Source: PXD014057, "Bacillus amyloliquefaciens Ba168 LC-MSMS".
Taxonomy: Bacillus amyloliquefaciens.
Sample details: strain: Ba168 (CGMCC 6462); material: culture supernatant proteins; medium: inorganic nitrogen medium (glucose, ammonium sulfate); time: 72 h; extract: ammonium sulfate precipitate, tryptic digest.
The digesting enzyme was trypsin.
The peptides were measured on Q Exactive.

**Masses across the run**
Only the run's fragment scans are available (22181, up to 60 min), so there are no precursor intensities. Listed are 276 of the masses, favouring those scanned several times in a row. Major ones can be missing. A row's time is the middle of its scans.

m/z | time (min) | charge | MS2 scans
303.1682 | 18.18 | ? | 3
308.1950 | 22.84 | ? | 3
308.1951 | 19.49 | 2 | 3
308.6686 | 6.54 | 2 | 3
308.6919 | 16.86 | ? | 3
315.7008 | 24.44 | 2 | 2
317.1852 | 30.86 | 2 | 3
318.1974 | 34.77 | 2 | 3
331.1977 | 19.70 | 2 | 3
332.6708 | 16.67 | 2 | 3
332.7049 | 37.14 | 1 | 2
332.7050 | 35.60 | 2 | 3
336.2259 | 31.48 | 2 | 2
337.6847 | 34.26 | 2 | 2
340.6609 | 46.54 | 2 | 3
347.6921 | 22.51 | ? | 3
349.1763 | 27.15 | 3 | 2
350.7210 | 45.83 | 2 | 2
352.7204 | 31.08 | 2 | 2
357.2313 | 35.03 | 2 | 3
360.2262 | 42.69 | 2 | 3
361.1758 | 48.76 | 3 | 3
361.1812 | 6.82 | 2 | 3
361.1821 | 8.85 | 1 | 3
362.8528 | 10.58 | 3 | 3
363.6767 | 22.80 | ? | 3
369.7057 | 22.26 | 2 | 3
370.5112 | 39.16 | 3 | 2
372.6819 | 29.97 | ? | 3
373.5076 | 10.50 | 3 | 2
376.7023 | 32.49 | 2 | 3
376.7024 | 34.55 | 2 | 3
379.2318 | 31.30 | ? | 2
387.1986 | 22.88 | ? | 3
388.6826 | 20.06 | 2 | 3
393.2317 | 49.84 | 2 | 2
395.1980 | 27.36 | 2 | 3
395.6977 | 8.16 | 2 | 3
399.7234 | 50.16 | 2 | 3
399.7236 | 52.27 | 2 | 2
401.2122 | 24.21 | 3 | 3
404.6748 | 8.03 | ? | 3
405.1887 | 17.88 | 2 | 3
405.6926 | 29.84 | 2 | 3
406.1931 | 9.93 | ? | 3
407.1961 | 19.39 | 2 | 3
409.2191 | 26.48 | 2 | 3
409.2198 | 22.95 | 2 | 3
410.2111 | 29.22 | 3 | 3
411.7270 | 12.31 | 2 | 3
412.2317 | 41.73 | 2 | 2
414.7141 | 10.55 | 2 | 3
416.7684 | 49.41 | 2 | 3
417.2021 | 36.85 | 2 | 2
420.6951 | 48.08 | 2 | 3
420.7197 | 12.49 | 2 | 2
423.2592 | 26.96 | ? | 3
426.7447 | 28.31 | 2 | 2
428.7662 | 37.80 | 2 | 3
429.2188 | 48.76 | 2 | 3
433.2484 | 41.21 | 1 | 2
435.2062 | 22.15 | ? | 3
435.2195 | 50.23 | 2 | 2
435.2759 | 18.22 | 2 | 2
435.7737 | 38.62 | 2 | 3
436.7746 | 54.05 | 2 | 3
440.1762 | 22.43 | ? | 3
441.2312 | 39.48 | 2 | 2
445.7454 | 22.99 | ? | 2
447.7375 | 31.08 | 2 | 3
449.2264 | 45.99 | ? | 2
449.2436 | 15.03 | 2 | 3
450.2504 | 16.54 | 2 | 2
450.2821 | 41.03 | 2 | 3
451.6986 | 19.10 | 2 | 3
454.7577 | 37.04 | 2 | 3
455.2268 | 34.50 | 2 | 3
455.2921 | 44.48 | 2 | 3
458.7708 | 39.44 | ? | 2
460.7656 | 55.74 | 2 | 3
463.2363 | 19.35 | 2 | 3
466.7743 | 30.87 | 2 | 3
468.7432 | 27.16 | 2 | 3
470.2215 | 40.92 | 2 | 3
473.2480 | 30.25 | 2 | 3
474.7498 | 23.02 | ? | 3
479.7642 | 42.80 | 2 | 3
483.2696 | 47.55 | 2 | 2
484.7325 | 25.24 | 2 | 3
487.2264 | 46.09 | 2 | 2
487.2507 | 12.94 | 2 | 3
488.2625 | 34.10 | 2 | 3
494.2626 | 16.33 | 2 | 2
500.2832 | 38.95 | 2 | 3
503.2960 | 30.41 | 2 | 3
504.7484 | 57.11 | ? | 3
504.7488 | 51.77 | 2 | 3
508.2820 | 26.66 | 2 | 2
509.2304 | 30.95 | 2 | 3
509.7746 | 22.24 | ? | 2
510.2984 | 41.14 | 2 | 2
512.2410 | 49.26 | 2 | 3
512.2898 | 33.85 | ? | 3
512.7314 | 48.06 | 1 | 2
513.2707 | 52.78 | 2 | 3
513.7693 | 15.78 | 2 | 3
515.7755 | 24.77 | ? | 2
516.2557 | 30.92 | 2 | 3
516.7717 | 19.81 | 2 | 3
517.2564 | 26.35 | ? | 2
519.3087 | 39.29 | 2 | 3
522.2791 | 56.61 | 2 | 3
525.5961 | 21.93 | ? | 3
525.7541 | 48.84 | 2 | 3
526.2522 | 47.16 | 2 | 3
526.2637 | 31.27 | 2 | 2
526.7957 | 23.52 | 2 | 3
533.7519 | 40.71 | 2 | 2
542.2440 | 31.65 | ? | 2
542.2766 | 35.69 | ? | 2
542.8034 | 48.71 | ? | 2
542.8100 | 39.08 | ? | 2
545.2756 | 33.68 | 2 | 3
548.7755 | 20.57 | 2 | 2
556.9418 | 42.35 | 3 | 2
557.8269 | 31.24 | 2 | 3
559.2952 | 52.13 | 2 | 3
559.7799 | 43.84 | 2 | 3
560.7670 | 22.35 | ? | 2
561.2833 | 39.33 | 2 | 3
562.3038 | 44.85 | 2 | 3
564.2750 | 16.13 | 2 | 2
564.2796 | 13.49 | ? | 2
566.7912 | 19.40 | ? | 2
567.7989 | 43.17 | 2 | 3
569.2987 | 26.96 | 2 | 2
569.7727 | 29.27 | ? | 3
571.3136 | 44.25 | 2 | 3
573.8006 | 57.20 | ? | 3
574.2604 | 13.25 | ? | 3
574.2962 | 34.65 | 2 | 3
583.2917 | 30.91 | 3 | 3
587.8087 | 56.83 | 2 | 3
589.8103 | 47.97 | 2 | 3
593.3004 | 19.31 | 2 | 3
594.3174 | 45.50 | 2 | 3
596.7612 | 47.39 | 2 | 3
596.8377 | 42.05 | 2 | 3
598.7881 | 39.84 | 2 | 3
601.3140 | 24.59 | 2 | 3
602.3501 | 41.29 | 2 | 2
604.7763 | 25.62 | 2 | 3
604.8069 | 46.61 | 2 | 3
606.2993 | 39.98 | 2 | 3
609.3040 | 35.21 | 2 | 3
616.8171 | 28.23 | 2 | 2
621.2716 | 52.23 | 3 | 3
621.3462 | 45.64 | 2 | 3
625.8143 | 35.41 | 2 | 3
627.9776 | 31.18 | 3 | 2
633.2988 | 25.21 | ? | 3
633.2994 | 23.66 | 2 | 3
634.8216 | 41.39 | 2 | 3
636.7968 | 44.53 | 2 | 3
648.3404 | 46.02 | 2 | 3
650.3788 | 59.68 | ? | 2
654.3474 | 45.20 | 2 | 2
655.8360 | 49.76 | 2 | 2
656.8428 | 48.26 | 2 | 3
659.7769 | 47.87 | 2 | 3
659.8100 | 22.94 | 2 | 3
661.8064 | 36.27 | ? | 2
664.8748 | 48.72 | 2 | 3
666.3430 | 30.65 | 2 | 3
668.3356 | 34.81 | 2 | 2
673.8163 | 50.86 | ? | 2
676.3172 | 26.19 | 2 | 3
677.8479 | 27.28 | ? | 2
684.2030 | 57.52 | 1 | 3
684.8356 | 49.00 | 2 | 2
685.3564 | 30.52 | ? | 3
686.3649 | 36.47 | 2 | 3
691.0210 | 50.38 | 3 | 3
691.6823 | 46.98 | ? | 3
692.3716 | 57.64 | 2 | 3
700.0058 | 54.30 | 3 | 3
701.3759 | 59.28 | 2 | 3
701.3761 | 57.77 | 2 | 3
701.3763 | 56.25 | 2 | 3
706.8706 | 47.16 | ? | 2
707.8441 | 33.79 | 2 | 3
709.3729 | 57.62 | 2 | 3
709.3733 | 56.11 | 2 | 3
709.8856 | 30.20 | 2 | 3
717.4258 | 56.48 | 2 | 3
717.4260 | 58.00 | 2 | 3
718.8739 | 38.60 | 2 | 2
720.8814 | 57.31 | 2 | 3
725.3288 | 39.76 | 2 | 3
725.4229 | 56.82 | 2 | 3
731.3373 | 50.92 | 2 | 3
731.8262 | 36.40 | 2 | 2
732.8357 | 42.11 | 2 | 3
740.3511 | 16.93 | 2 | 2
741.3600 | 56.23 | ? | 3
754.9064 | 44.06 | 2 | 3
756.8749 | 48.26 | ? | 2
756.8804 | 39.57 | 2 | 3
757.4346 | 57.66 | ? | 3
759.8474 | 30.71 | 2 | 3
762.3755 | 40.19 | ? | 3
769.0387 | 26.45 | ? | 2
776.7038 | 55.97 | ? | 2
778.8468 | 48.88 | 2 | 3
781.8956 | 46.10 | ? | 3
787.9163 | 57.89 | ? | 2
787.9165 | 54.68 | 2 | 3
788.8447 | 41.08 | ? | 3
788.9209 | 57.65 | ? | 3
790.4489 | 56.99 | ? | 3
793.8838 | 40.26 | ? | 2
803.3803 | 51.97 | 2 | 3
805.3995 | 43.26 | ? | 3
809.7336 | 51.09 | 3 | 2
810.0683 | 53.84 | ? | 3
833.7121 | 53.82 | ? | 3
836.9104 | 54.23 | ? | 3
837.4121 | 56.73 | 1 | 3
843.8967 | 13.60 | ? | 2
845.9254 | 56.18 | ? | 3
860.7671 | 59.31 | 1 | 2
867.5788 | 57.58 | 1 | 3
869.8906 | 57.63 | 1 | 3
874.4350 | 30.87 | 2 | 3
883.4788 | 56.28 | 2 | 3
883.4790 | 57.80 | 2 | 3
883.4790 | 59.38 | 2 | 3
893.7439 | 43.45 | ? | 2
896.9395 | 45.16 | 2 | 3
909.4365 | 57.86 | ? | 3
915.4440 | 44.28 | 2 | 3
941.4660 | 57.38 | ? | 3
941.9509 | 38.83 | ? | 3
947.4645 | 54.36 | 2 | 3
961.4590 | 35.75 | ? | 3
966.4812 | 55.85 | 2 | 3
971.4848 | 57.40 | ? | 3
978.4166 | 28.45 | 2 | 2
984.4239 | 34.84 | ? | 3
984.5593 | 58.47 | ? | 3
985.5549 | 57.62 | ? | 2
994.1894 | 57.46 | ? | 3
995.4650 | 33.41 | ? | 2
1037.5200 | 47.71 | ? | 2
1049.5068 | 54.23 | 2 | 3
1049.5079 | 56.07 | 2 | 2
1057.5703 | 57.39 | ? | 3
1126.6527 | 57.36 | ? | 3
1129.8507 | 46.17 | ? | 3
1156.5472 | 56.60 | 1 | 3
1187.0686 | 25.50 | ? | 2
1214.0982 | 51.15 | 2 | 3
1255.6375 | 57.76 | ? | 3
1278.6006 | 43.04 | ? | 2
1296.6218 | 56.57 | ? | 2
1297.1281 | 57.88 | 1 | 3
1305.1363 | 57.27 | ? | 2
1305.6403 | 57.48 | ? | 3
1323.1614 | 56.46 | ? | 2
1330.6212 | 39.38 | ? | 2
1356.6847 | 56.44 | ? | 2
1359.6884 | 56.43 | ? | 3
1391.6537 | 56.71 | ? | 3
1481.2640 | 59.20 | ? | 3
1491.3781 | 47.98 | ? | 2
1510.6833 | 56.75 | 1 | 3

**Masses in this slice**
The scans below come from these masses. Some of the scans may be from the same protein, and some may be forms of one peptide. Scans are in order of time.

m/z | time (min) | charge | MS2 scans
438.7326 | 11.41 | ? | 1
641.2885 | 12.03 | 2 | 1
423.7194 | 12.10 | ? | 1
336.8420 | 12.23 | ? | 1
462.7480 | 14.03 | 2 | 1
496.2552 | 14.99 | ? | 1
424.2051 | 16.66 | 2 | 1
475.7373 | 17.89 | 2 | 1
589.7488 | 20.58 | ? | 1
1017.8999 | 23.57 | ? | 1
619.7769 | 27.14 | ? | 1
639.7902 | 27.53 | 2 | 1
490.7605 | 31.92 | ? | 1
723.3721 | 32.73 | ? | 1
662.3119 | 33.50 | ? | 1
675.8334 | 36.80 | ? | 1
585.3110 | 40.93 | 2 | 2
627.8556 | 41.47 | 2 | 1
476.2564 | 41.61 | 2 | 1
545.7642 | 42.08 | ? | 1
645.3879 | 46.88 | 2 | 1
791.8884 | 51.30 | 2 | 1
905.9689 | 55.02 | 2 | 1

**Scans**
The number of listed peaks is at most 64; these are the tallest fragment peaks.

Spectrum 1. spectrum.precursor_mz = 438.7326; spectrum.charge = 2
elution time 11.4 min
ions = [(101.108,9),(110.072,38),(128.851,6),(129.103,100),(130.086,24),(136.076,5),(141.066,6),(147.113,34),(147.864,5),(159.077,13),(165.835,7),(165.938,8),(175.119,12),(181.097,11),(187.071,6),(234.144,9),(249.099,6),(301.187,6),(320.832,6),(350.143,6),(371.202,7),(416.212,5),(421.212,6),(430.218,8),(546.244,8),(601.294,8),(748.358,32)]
Annotated peaks:
147.113  y1
234.144  y2
371.202  y3
601.294  y5
748.358  y6
129.103  y1-H2O
130.086  y1-NH3
101.108  a1
430.218  parent-NH3++
110.072  imm(H)
First choice: KFETHSK - 0.99

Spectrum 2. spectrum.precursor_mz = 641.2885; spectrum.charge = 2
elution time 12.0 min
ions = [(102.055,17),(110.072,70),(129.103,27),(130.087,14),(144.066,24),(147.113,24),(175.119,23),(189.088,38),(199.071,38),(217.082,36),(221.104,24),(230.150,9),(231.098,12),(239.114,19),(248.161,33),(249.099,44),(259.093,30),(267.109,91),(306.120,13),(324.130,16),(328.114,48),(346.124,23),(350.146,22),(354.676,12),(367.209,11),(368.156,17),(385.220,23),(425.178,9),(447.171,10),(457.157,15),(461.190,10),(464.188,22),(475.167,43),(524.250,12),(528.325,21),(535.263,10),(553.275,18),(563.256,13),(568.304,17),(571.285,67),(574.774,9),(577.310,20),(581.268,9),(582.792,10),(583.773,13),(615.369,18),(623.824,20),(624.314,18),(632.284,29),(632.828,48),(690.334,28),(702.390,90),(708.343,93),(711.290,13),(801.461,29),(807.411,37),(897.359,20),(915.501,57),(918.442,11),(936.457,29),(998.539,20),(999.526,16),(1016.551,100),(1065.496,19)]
Annotated peaks:
147.113  y1
248.161  y2
385.220  y3
571.285  y5
708.343  y6
354.676  y6++
807.411  y7
936.457  y8
1065.496  y9
583.773  y10++
217.082  b2
346.124  b3
475.167  b4
711.290  b6
897.359  b8
129.103  y1-H2O
130.087  y1-NH3
230.150  y2-H2O
367.209  y3-H2O
553.275  y5-H2O
690.334  y6-H2O
918.442  y8-H2O
524.250  y9-H2O++
574.774  y10-H2O++
199.071  b2-H2O
328.114  b3-H2O
457.157  b4-H2O
189.088  a2
447.171  a4
632.284  parent-H2O++
221.104  HT-H2O internal
231.098  TE internal
239.114  HT internal
259.093  EE internal
306.120  HGE-H2O internal
324.130  HGE internal
425.178  GEHT internal
461.190  HGEH internal
102.055  imm(E)
110.072  imm(H)
First choice: DTEEVHGEHTK - 0.99
Probable second peptide in the scan: EHTNVSSPQKR, 2+, precursor 641.83. Ions: y1 175.119, b2 267.109, b3 368.156, y4 528.325, b5 581.268, y6 702.390, y7 801.461, y8 915.501, y9 1016.551

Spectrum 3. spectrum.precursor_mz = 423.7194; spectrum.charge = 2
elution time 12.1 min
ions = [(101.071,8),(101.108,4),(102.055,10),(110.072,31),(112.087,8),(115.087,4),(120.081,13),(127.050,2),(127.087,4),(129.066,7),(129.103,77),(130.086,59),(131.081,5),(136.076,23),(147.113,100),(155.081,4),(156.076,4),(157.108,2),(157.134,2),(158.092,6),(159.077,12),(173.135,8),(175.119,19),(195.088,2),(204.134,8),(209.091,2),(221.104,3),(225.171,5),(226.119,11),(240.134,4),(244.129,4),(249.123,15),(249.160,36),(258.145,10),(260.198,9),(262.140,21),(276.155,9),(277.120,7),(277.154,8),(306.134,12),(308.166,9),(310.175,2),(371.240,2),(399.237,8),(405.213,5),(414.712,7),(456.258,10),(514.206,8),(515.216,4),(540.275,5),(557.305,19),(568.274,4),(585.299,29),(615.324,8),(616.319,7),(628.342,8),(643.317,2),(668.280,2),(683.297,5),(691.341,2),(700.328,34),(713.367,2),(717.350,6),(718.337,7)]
Annotated peaks:
147.113  y1
262.140  y2
399.237  b3
456.258  b4
585.299  b5
700.328  b6
129.103  y1-H2O
130.086  y1-NH3
244.129  y2-H2O
568.274  b5-NH3
683.297  b6-NH3
371.240  a3
557.305  a5
414.712  parent-H2O++
101.108  imm(K)
102.055  imm(E)
112.087  imm(R-NH3)
First choice: RLEGEDK - 0.95

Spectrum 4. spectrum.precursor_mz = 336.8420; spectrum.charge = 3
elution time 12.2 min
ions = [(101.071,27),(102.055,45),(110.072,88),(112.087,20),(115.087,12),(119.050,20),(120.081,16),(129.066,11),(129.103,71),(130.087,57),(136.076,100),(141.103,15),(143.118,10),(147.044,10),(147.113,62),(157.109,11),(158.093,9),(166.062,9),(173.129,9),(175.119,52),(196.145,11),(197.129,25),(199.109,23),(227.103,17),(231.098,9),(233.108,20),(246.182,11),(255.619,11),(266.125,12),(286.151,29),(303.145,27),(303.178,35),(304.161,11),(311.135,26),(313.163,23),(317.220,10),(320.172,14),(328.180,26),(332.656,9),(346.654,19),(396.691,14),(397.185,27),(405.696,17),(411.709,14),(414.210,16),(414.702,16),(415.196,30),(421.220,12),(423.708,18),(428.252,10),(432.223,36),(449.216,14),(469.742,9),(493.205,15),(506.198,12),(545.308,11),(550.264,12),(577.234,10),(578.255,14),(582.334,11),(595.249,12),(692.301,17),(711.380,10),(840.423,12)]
Annotated peaks:
147.113  y1
246.182  y2
317.220  y3
582.334  y5
711.380  y6
840.423  y7
313.163  y8+++
692.301  b6
346.654  b6++
129.103  y1-H2O
130.087  y1-NH3
428.252  y4-NH3
411.709  y7-H2O++
141.103  a2
493.205  PEEH internal
101.071  imm(Q)
102.055  imm(E)
110.072  imm(H)
First choice: APEEHQAVK - 0.99

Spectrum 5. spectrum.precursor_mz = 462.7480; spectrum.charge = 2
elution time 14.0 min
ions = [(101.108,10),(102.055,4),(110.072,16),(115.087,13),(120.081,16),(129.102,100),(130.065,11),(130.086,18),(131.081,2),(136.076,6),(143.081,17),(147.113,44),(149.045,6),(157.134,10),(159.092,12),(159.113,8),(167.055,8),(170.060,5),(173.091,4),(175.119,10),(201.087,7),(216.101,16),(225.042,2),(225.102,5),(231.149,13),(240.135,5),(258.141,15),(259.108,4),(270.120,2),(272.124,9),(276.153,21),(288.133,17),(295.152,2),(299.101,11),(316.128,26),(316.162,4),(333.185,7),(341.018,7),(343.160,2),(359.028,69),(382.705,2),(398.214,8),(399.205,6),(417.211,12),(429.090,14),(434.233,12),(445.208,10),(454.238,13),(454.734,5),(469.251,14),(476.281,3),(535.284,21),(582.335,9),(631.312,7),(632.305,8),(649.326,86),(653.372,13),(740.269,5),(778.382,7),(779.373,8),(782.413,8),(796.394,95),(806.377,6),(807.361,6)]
Annotated peaks:
175.119  y1
333.185  y3
434.233  y4
535.284  y5
649.326  y6
796.394  y7
316.162  y3-NH3
417.211  y4-NH3
631.312  y6-H2O
632.305  y6-NH3
778.382  y7-H2O
779.373  y7-NH3
101.108  a1
454.238  parent-NH3++
120.081  imm(F)
First choice: KFNTTASR - 0.99

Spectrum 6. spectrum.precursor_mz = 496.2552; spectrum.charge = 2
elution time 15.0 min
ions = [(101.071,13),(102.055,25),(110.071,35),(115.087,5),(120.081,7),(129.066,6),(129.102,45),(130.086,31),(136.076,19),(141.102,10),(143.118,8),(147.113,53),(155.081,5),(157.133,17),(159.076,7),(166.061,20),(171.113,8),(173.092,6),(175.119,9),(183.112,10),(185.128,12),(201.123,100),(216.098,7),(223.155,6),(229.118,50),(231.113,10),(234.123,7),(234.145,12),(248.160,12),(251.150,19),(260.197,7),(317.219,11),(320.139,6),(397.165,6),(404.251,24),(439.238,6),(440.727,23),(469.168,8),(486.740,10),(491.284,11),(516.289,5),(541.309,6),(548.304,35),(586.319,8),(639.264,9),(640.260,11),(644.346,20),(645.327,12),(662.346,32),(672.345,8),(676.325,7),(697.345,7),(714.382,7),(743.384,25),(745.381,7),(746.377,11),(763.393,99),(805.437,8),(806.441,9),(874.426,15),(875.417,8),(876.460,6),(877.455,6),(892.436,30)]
Annotated peaks:
147.113  y1
260.197  y2
317.219  y3
404.251  y4
491.284  y5
548.304  y6
662.346  y7
763.393  y8
892.436  y9
229.118  b2
129.102  y1-H2O
130.086  y1-NH3
745.381  y8-H2O
874.426  y9-H2O
875.417  y9-NH3
201.123  a2
143.118  GI-CO internal
171.113  GI internal
216.098  TN internal
102.055  imm(E)
First choice: VETNGSSGIK - 0.99

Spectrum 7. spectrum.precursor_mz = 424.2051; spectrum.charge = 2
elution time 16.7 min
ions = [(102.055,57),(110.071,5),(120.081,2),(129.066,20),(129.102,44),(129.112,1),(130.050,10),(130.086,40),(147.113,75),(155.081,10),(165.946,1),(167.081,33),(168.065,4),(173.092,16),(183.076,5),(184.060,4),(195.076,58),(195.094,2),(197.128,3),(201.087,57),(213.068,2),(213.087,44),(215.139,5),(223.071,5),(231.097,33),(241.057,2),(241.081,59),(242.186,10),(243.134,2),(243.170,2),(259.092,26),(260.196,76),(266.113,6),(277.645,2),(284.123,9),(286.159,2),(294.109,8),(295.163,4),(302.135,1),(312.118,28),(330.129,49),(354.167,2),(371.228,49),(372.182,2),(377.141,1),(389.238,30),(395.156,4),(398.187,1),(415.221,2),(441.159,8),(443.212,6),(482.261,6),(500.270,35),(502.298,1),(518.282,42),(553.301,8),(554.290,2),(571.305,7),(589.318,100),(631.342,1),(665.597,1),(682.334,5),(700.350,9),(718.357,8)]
Annotated peaks:
147.113  y1
260.196  y2
389.238  y3
518.282  y4
589.318  y5
295.163  y5++
718.357  y6
259.092  b2
330.129  b3
129.102  y1-H2O
130.086  y1-NH3
242.186  y2-H2O
243.170  y2-NH3
371.228  y3-H2O
500.270  y4-H2O
571.305  y5-H2O
286.159  y5-H2O++
700.350  y6-H2O
241.081  b2-H2O
312.118  b3-H2O
441.159  b4-H2O
102.055  a1
231.097  a2
302.135  a3
173.092  EA-CO internal
183.076  EA-H2O internal
201.087  EA internal
215.139  EL-CO internal
243.134  EL internal
443.212  AEEL internal
First choice: EEAEELK - 0.99

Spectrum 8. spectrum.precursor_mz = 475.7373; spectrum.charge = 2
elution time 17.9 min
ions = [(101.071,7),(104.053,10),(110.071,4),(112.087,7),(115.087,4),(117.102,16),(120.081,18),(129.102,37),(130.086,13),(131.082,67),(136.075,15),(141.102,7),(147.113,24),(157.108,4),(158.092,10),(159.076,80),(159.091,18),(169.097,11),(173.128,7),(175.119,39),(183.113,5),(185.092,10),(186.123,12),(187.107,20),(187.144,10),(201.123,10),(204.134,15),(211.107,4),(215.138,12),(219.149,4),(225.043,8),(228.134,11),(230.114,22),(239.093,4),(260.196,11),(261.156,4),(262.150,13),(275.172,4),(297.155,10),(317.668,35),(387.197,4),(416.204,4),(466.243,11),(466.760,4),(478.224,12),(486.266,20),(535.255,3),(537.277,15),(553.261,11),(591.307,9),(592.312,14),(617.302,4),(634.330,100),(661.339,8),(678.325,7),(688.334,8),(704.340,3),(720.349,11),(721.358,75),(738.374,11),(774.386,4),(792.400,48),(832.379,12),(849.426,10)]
Annotated peaks:
175.119  y1
466.243  y3
537.277  y4
634.330  y5
317.668  y5++
721.358  y6
792.400  y7
159.076  b2
230.114  b3
157.108  y1-H2O
158.092  y1-NH3
617.302  y5-NH3
704.340  y6-NH3
774.386  y7-H2O
131.082  a2
141.102  PA-CO internal
169.097  PA internal
185.092  SP internal
297.155  PAQ internal
101.071  imm(Q)
112.087  imm(R-NH3)
136.075  imm(Y)
First choice: SAASPAQYR - 0.99

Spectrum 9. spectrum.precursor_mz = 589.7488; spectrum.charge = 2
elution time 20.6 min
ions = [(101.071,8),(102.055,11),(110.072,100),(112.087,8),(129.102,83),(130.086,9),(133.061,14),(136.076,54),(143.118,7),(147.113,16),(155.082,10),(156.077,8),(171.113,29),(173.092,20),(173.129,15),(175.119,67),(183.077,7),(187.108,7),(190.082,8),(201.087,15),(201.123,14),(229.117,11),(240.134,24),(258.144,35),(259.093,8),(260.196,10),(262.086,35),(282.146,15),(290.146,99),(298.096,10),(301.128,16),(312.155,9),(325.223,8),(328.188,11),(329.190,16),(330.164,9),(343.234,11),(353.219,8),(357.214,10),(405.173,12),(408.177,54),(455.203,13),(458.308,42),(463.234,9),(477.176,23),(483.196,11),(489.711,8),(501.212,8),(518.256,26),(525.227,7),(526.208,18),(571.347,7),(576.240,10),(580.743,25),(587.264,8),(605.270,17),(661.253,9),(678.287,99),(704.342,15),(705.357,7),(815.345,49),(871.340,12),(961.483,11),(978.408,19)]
Annotated peaks:
175.119  y1
290.146  y2
405.173  y3
518.256  y4
678.287  y5
815.345  y6
408.177  y6++
978.408  y7
489.711  y7++
525.227  y8++
201.087  b2
501.212  b4
183.077  b2-H2O
483.196  b4-H2O
871.340  b7-H2O
102.055  a1
173.092  a2
580.743  parent-H2O++
201.123  LD-CO internal
229.117  LD internal
298.096  HC[Carbamidomethyl] internal
301.128  YH internal
526.208  HC[Carbamidomethyl]LD internal
110.072  imm(H)
112.087  imm(R-NH3)
136.076  imm(Y)
First choice: EAYHC[Carbamidomethyl]LDDR - 0.99

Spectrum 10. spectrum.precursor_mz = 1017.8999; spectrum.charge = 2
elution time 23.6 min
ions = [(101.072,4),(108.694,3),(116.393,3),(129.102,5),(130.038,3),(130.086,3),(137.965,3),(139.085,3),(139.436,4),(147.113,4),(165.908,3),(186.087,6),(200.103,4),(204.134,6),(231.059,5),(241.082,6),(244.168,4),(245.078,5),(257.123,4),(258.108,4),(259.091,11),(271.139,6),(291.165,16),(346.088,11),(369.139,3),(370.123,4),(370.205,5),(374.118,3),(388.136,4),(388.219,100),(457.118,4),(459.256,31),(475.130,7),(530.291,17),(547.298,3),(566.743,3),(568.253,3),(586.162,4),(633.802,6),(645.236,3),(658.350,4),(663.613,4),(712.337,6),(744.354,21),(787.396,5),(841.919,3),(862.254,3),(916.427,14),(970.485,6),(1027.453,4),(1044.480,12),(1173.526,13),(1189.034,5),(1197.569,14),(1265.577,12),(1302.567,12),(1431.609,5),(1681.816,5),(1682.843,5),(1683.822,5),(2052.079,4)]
Annotated peaks:
147.113  y1
204.134  y2
291.165  y3
388.219  y4
459.256  y5
530.291  y6
658.350  y7
787.396  y8
916.427  y9
1044.480  y10
1173.526  y11
1302.567  y12
1431.609  y13
231.059  b2
346.088  b3
475.130  b4
862.254  b7
129.102  y1-H2O
130.086  y1-NH3
370.205  y4-H2O
1027.453  y10-NH3
457.118  b4-H2O
586.162  b5-H2O
200.103  QA internal
241.082  EE-H2O internal
245.078  DE internal
258.108  EQ internal
259.091  EE internal
271.139  QAA internal
370.123  EEE-H2O internal
374.118  DEE internal
388.136  EEE internal
101.072  imm(Q)
First choice: DDDEEEEEQEEQAAPSGK - 0.99

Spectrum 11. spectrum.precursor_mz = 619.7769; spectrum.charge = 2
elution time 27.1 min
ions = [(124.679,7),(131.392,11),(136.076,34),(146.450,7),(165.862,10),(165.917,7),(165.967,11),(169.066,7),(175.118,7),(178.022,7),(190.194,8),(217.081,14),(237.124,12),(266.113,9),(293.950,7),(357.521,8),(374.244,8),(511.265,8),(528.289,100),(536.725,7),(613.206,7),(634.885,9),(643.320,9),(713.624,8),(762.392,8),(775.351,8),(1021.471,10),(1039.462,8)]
Annotated peaks:
175.118  y1
528.289  y4
643.320  y5
511.265  y4-NH3
136.076  imm(Y)
First choice: EATYMDPQQR - 0.75

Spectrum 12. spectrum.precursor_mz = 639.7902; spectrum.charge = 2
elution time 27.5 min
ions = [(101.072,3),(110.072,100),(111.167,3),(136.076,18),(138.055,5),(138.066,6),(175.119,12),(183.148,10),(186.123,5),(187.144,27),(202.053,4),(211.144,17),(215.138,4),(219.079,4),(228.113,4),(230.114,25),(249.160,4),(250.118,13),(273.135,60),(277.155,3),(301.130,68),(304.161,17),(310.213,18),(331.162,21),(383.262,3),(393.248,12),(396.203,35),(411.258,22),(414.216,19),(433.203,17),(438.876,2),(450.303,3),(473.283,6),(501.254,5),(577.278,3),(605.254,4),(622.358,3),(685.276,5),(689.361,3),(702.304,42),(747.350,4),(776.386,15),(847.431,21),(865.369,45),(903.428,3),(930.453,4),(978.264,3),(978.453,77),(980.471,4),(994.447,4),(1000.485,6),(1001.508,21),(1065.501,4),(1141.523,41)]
Annotated peaks:
175.119  y1
304.161  y2
433.203  y3
605.254  y5
702.304  y6
865.369  y7
978.453  y8
1141.523  y9
301.130  b2
414.216  b3
577.278  b4
685.276  y6-NH3
396.203  b3-H2O
273.135  a2
249.160  YI-CO internal
277.155  YI internal
110.072  imm(H)
136.076  imm(Y)
First choice: HYIYPGDEER - 0.99
Probable second peptide in the scan: TIAM[Oxidation]ASTDGIQR, 2+, precursor 640.32. Ions: b2 215.138, y4 473.283, y6 689.361, y7 776.386, y8 847.431, y10 1065.501

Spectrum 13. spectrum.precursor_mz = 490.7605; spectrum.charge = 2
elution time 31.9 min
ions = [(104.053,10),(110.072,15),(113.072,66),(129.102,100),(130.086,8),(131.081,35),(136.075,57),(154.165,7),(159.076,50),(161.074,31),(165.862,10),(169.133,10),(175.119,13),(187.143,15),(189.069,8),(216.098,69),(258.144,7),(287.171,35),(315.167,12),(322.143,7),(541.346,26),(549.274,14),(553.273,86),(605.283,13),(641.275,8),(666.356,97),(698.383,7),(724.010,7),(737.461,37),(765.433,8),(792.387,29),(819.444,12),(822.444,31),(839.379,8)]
Annotated peaks:
175.119  y1
553.273  y5
666.356  y6
765.433  y7
822.444  y8
159.076  b2
216.098  b3
315.167  b4
131.081  a2
287.171  a4
322.143  GTY internal
136.075  imm(Y)
First choice: SAGVIGTYGR - 0.99

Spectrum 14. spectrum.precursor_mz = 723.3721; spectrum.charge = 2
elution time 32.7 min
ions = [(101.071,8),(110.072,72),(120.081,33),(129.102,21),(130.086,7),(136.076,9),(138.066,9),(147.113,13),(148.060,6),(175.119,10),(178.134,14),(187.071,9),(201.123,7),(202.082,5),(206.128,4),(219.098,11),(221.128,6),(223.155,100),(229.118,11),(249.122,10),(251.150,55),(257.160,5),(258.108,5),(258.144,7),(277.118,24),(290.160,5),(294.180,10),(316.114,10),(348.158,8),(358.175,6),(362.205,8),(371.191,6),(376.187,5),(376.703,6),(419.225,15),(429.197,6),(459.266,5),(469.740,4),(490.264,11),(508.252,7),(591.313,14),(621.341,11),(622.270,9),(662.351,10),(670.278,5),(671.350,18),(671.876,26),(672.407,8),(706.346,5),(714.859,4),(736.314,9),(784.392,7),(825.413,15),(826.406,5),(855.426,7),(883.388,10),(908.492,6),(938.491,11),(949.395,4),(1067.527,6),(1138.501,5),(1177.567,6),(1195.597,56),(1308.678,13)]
Annotated peaks:
147.113  y1
362.205  y3
419.225  y4
490.264  y5
591.313  y6
662.351  y7
825.413  y8
938.491  y9
1067.527  y10
1195.597  y12
1308.678  y13
251.150  b2
508.252  b5
621.341  b6
784.392  b7
855.426  b8
129.102  y1-H2O
130.086  y1-NH3
257.160  y2-H2O
258.144  y2-NH3
1177.567  y12-H2O
290.160  b3-H2O
469.740  b9-H2O++
223.155  a2
714.859  parent-NH3++
258.108  GAE internal
371.191  IGAE internal
101.071  imm(Q)
110.072  imm(H)
136.076  imm(Y)
First choice: HIGAEIYATAGSQK - 0.99

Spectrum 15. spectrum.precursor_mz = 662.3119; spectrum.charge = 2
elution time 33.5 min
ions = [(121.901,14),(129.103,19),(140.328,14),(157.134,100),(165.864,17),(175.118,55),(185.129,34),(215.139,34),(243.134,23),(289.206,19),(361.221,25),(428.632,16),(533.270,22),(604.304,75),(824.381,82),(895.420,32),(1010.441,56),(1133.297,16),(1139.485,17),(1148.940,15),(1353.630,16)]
Annotated peaks:
175.118  y1
361.221  y3
533.270  y5
604.304  y6
824.381  y8
895.420  y9
1010.441  y10
1139.485  y11
185.129  b2
157.134  a2
215.139  LE-CO internal
243.134  LE internal
First choice: ALEDAGYAGDSVR - 0.99

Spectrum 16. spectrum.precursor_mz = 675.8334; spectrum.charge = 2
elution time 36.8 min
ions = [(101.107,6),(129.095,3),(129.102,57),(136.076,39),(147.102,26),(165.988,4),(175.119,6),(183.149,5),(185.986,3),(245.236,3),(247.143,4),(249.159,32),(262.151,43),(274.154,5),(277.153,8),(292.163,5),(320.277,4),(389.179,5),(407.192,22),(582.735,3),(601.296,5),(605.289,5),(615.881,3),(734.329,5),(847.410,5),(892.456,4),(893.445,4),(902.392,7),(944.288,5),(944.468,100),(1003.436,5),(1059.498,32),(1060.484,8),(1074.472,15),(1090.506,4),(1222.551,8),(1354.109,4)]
Annotated peaks:
175.119  y1
262.151  y2
605.289  y5
734.329  y6
847.410  y7
944.468  y8
1059.498  y9
1222.551  y10
292.163  b2
407.192  b3
274.154  b2-H2O
389.179  b3-H2O
101.107  a1
136.076  imm(Y)
First choice: KYDPLEVEDSR - 0.99

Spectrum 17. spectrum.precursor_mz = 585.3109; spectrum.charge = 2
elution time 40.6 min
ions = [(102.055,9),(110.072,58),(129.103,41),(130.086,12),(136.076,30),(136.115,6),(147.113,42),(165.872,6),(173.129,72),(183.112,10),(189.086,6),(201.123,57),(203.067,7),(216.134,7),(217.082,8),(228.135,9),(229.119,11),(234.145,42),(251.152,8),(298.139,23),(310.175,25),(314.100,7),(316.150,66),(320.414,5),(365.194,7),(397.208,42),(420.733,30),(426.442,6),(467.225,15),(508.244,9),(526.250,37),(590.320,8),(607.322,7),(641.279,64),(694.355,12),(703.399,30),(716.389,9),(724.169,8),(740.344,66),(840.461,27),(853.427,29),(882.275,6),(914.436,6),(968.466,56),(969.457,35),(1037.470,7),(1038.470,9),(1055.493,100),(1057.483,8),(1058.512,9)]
Annotated peaks:
147.113  y1
234.145  y2
590.320  y5
703.399  y6
840.461  y7
420.733  y7++
217.082  b2
467.225  b4
694.355  b6
129.103  y1-H2O
130.086  y1-NH3
216.134  y2-H2O
189.086  a2
365.194  HLN internal
102.055  imm(E)
110.072  imm(H)
First choice: DTIHLNIESK - 0.99
Probable second peptide in the scan: ISDLVDESYK, 2+, precursor 584.79. Ions: b2 201.123, y2 310.175, b3 316.150, y3 397.208, y4 526.250, y5 641.279, y6 740.344, y7 853.427, y9 1055.493

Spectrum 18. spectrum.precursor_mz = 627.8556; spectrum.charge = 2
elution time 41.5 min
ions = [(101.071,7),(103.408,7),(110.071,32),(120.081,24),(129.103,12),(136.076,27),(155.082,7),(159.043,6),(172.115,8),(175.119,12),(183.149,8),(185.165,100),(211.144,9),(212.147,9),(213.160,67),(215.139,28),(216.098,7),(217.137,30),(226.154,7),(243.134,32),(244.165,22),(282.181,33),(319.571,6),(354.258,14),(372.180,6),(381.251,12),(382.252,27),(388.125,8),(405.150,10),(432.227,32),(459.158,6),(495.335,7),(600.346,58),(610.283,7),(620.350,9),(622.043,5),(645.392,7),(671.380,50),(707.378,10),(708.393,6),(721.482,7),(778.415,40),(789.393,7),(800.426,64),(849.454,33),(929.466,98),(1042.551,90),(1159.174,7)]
Annotated peaks:
175.119  y1
600.346  y5
671.380  y6
800.426  y7
929.466  y8
1042.551  y9
213.160  b2
185.165  a2
215.139  IE-CO internal
243.134  IE internal
101.071  imm(Q)
First choice: LVIEEAPQTVR - 0.99

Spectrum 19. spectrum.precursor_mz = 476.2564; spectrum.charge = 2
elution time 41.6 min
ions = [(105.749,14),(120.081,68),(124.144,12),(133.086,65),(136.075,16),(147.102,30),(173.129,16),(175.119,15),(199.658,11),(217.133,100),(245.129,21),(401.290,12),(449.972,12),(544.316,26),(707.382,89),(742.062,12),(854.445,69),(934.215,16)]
Annotated peaks:
175.119  y1
544.316  y5
707.382  y6
854.445  y7
245.129  b2
217.133  a2
120.081  imm(F)
136.075  imm(Y)
First choice: PFYGIQAR - 0.99

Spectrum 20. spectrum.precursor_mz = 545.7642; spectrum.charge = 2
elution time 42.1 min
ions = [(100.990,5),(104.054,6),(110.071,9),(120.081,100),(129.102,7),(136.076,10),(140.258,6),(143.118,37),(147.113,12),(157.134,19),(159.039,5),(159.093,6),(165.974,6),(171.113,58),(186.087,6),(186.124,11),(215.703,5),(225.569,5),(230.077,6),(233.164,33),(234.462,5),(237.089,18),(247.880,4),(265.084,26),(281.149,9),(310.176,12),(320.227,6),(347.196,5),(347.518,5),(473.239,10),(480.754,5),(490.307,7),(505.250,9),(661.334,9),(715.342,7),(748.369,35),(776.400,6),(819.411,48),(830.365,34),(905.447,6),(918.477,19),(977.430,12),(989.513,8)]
Annotated peaks:
147.113  y1
310.176  y2
473.239  y3
715.342  y6
830.365  y7
977.430  y8
129.102  y1-H2O
233.164  a2
230.077  DGG internal
120.081  imm(F)
136.076  imm(Y)
First choice: LFDGGQYYK - 0.95

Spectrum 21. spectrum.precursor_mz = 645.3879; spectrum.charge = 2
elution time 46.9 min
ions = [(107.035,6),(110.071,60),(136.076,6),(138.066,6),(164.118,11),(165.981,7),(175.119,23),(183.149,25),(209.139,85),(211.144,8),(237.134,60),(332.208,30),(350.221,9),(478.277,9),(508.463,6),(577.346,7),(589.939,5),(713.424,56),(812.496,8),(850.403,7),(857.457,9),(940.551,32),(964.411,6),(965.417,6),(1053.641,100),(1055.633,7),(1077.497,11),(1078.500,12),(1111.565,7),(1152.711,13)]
Annotated peaks:
175.119  y1
713.424  y7
812.496  y8
940.551  y9
1053.641  y10
1152.711  y11
237.134  b2
350.221  b3
478.277  b4
577.346  b5
332.208  b3-H2O
209.139  a2
110.071  imm(H)
First choice: HVLQVPVTAGIR - 0.99

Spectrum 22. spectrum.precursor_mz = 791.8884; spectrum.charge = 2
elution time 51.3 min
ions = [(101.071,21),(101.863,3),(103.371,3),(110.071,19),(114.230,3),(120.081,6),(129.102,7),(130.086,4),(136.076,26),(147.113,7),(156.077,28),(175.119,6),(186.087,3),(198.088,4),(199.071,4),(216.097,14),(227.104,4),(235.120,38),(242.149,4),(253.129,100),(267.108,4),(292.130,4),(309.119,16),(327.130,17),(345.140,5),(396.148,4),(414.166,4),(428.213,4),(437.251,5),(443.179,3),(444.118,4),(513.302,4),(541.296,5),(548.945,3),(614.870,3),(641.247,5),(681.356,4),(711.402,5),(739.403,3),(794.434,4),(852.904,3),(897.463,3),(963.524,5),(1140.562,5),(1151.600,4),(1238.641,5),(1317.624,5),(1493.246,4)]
Annotated peaks:
156.077  y1
253.129  y2
437.251  y4
963.524  y10
1151.600  y12
1238.641  y13
345.140  b3
235.120  y2-H2O
199.071  b2-H2O
327.130  b3-H2O
414.166  b4-H2O
198.088  SQ-H2O internal
216.097  SQ internal
242.149  GIA internal
101.071  imm(Q)
110.071  imm(H)
First choice: ESQSSTGIGEGIAIPH - 0.90

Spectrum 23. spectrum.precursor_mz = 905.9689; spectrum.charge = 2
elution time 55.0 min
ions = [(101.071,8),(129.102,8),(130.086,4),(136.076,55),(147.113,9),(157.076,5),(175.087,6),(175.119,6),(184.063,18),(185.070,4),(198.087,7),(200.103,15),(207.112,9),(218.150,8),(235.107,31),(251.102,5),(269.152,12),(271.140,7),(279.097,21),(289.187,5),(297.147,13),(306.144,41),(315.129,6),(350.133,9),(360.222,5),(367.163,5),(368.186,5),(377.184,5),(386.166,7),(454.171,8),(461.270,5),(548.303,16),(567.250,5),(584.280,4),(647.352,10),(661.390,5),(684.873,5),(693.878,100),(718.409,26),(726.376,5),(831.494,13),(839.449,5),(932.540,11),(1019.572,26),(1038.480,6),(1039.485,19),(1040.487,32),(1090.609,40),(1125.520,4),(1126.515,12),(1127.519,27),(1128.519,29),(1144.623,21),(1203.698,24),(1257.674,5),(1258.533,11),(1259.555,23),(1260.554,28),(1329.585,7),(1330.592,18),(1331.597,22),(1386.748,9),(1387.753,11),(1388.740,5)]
Annotated peaks: nothing assigned
First choice: not identified

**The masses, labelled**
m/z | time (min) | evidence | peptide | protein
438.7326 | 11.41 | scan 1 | KFETHSK | YfmQ family protein (A0AAP4DJY7)
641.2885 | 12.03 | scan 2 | DTEEVHGEHTK | difL
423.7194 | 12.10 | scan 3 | RLEGEDK | YfmQ family protein (A0AAP4DJY7)
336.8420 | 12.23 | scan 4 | APEEHQAVK | difL
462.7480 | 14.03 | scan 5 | KFNTTASR | Stage 0 sporulation protein A (A0AAP7TAW5)
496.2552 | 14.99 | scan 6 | VETNGSSGIK | PTS fructose transporter subunit IIA (A0AAP7N9E3)
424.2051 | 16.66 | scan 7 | EEAEELK | rplL
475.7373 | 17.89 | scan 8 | SAASPAQYR | difL
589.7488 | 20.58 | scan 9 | EAYHC[Carbamidomethyl]LDDR | difL
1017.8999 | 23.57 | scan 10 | DDDEEEEEQEEQAAPSGK | PTS fructose transporter subunit IIA (A0AAP7N9E3)
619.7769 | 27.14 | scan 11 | EATYMDPQQR (uncertain) | difL, if the peptide is right
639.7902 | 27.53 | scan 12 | HYIYPGDEER | YfmQ family protein (A0AAP4DJY7)
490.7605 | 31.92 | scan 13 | SAGVIGTYGR | difL
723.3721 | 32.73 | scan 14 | HIGAEIYATAGSQK | difL
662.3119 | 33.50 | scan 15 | ALEDAGYAGDSVR | difL
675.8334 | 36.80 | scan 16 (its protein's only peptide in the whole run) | KYDPLEVEDSR | speE (rests on one peptide)
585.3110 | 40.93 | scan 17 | DTIHLNIESK | PTS fructose transporter subunit IIA (A0AAP7N9E3)
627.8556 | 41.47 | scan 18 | LVIEEAPQTVR | difL
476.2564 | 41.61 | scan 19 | PFYGIQAR | difL
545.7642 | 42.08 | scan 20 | LFDGGQYYK | difL
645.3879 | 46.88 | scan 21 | HVLQVPVTAGIR | PTS fructose transporter subunit IIA (A0AAP7N9E3)
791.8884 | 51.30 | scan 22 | ESQSSTGIGEGIAIPH | PTS fructose transporter subunit IIA (A0AAP7N9E3)
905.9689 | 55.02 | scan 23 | unknown | -

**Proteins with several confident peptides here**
- Scans 1, 3 and 12: 3 peptides of YfmQ family protein (PV946_19520, A0AAP4DJY7). These scans cover residues 33-39, 53-59 and 75-84 of its 147 residues.
- Scans 2, 4, 8, 9, 13, 14, 15, 18, 19 and 20: 10 peptides of Polyketide synthase type I (difL, Q1RS52). These scans cover residues 32-41, 381-389, 691-704, 835-843, 967-979, 1286-1296, 1408-1416, 1437-1445, 1719-1729 and 1780-1787 of its 2071 residues. Scan 11 may belong here too.
- Scans 6, 10, 17, 21 and 22: 5 peptides of PTS fructose transporter subunit IIA (BKP66_02310, A0AAP7N9E3). These scans cover residues 10-19, 52-67, 152-169, 205-214 and 245-256 of its 634 residues.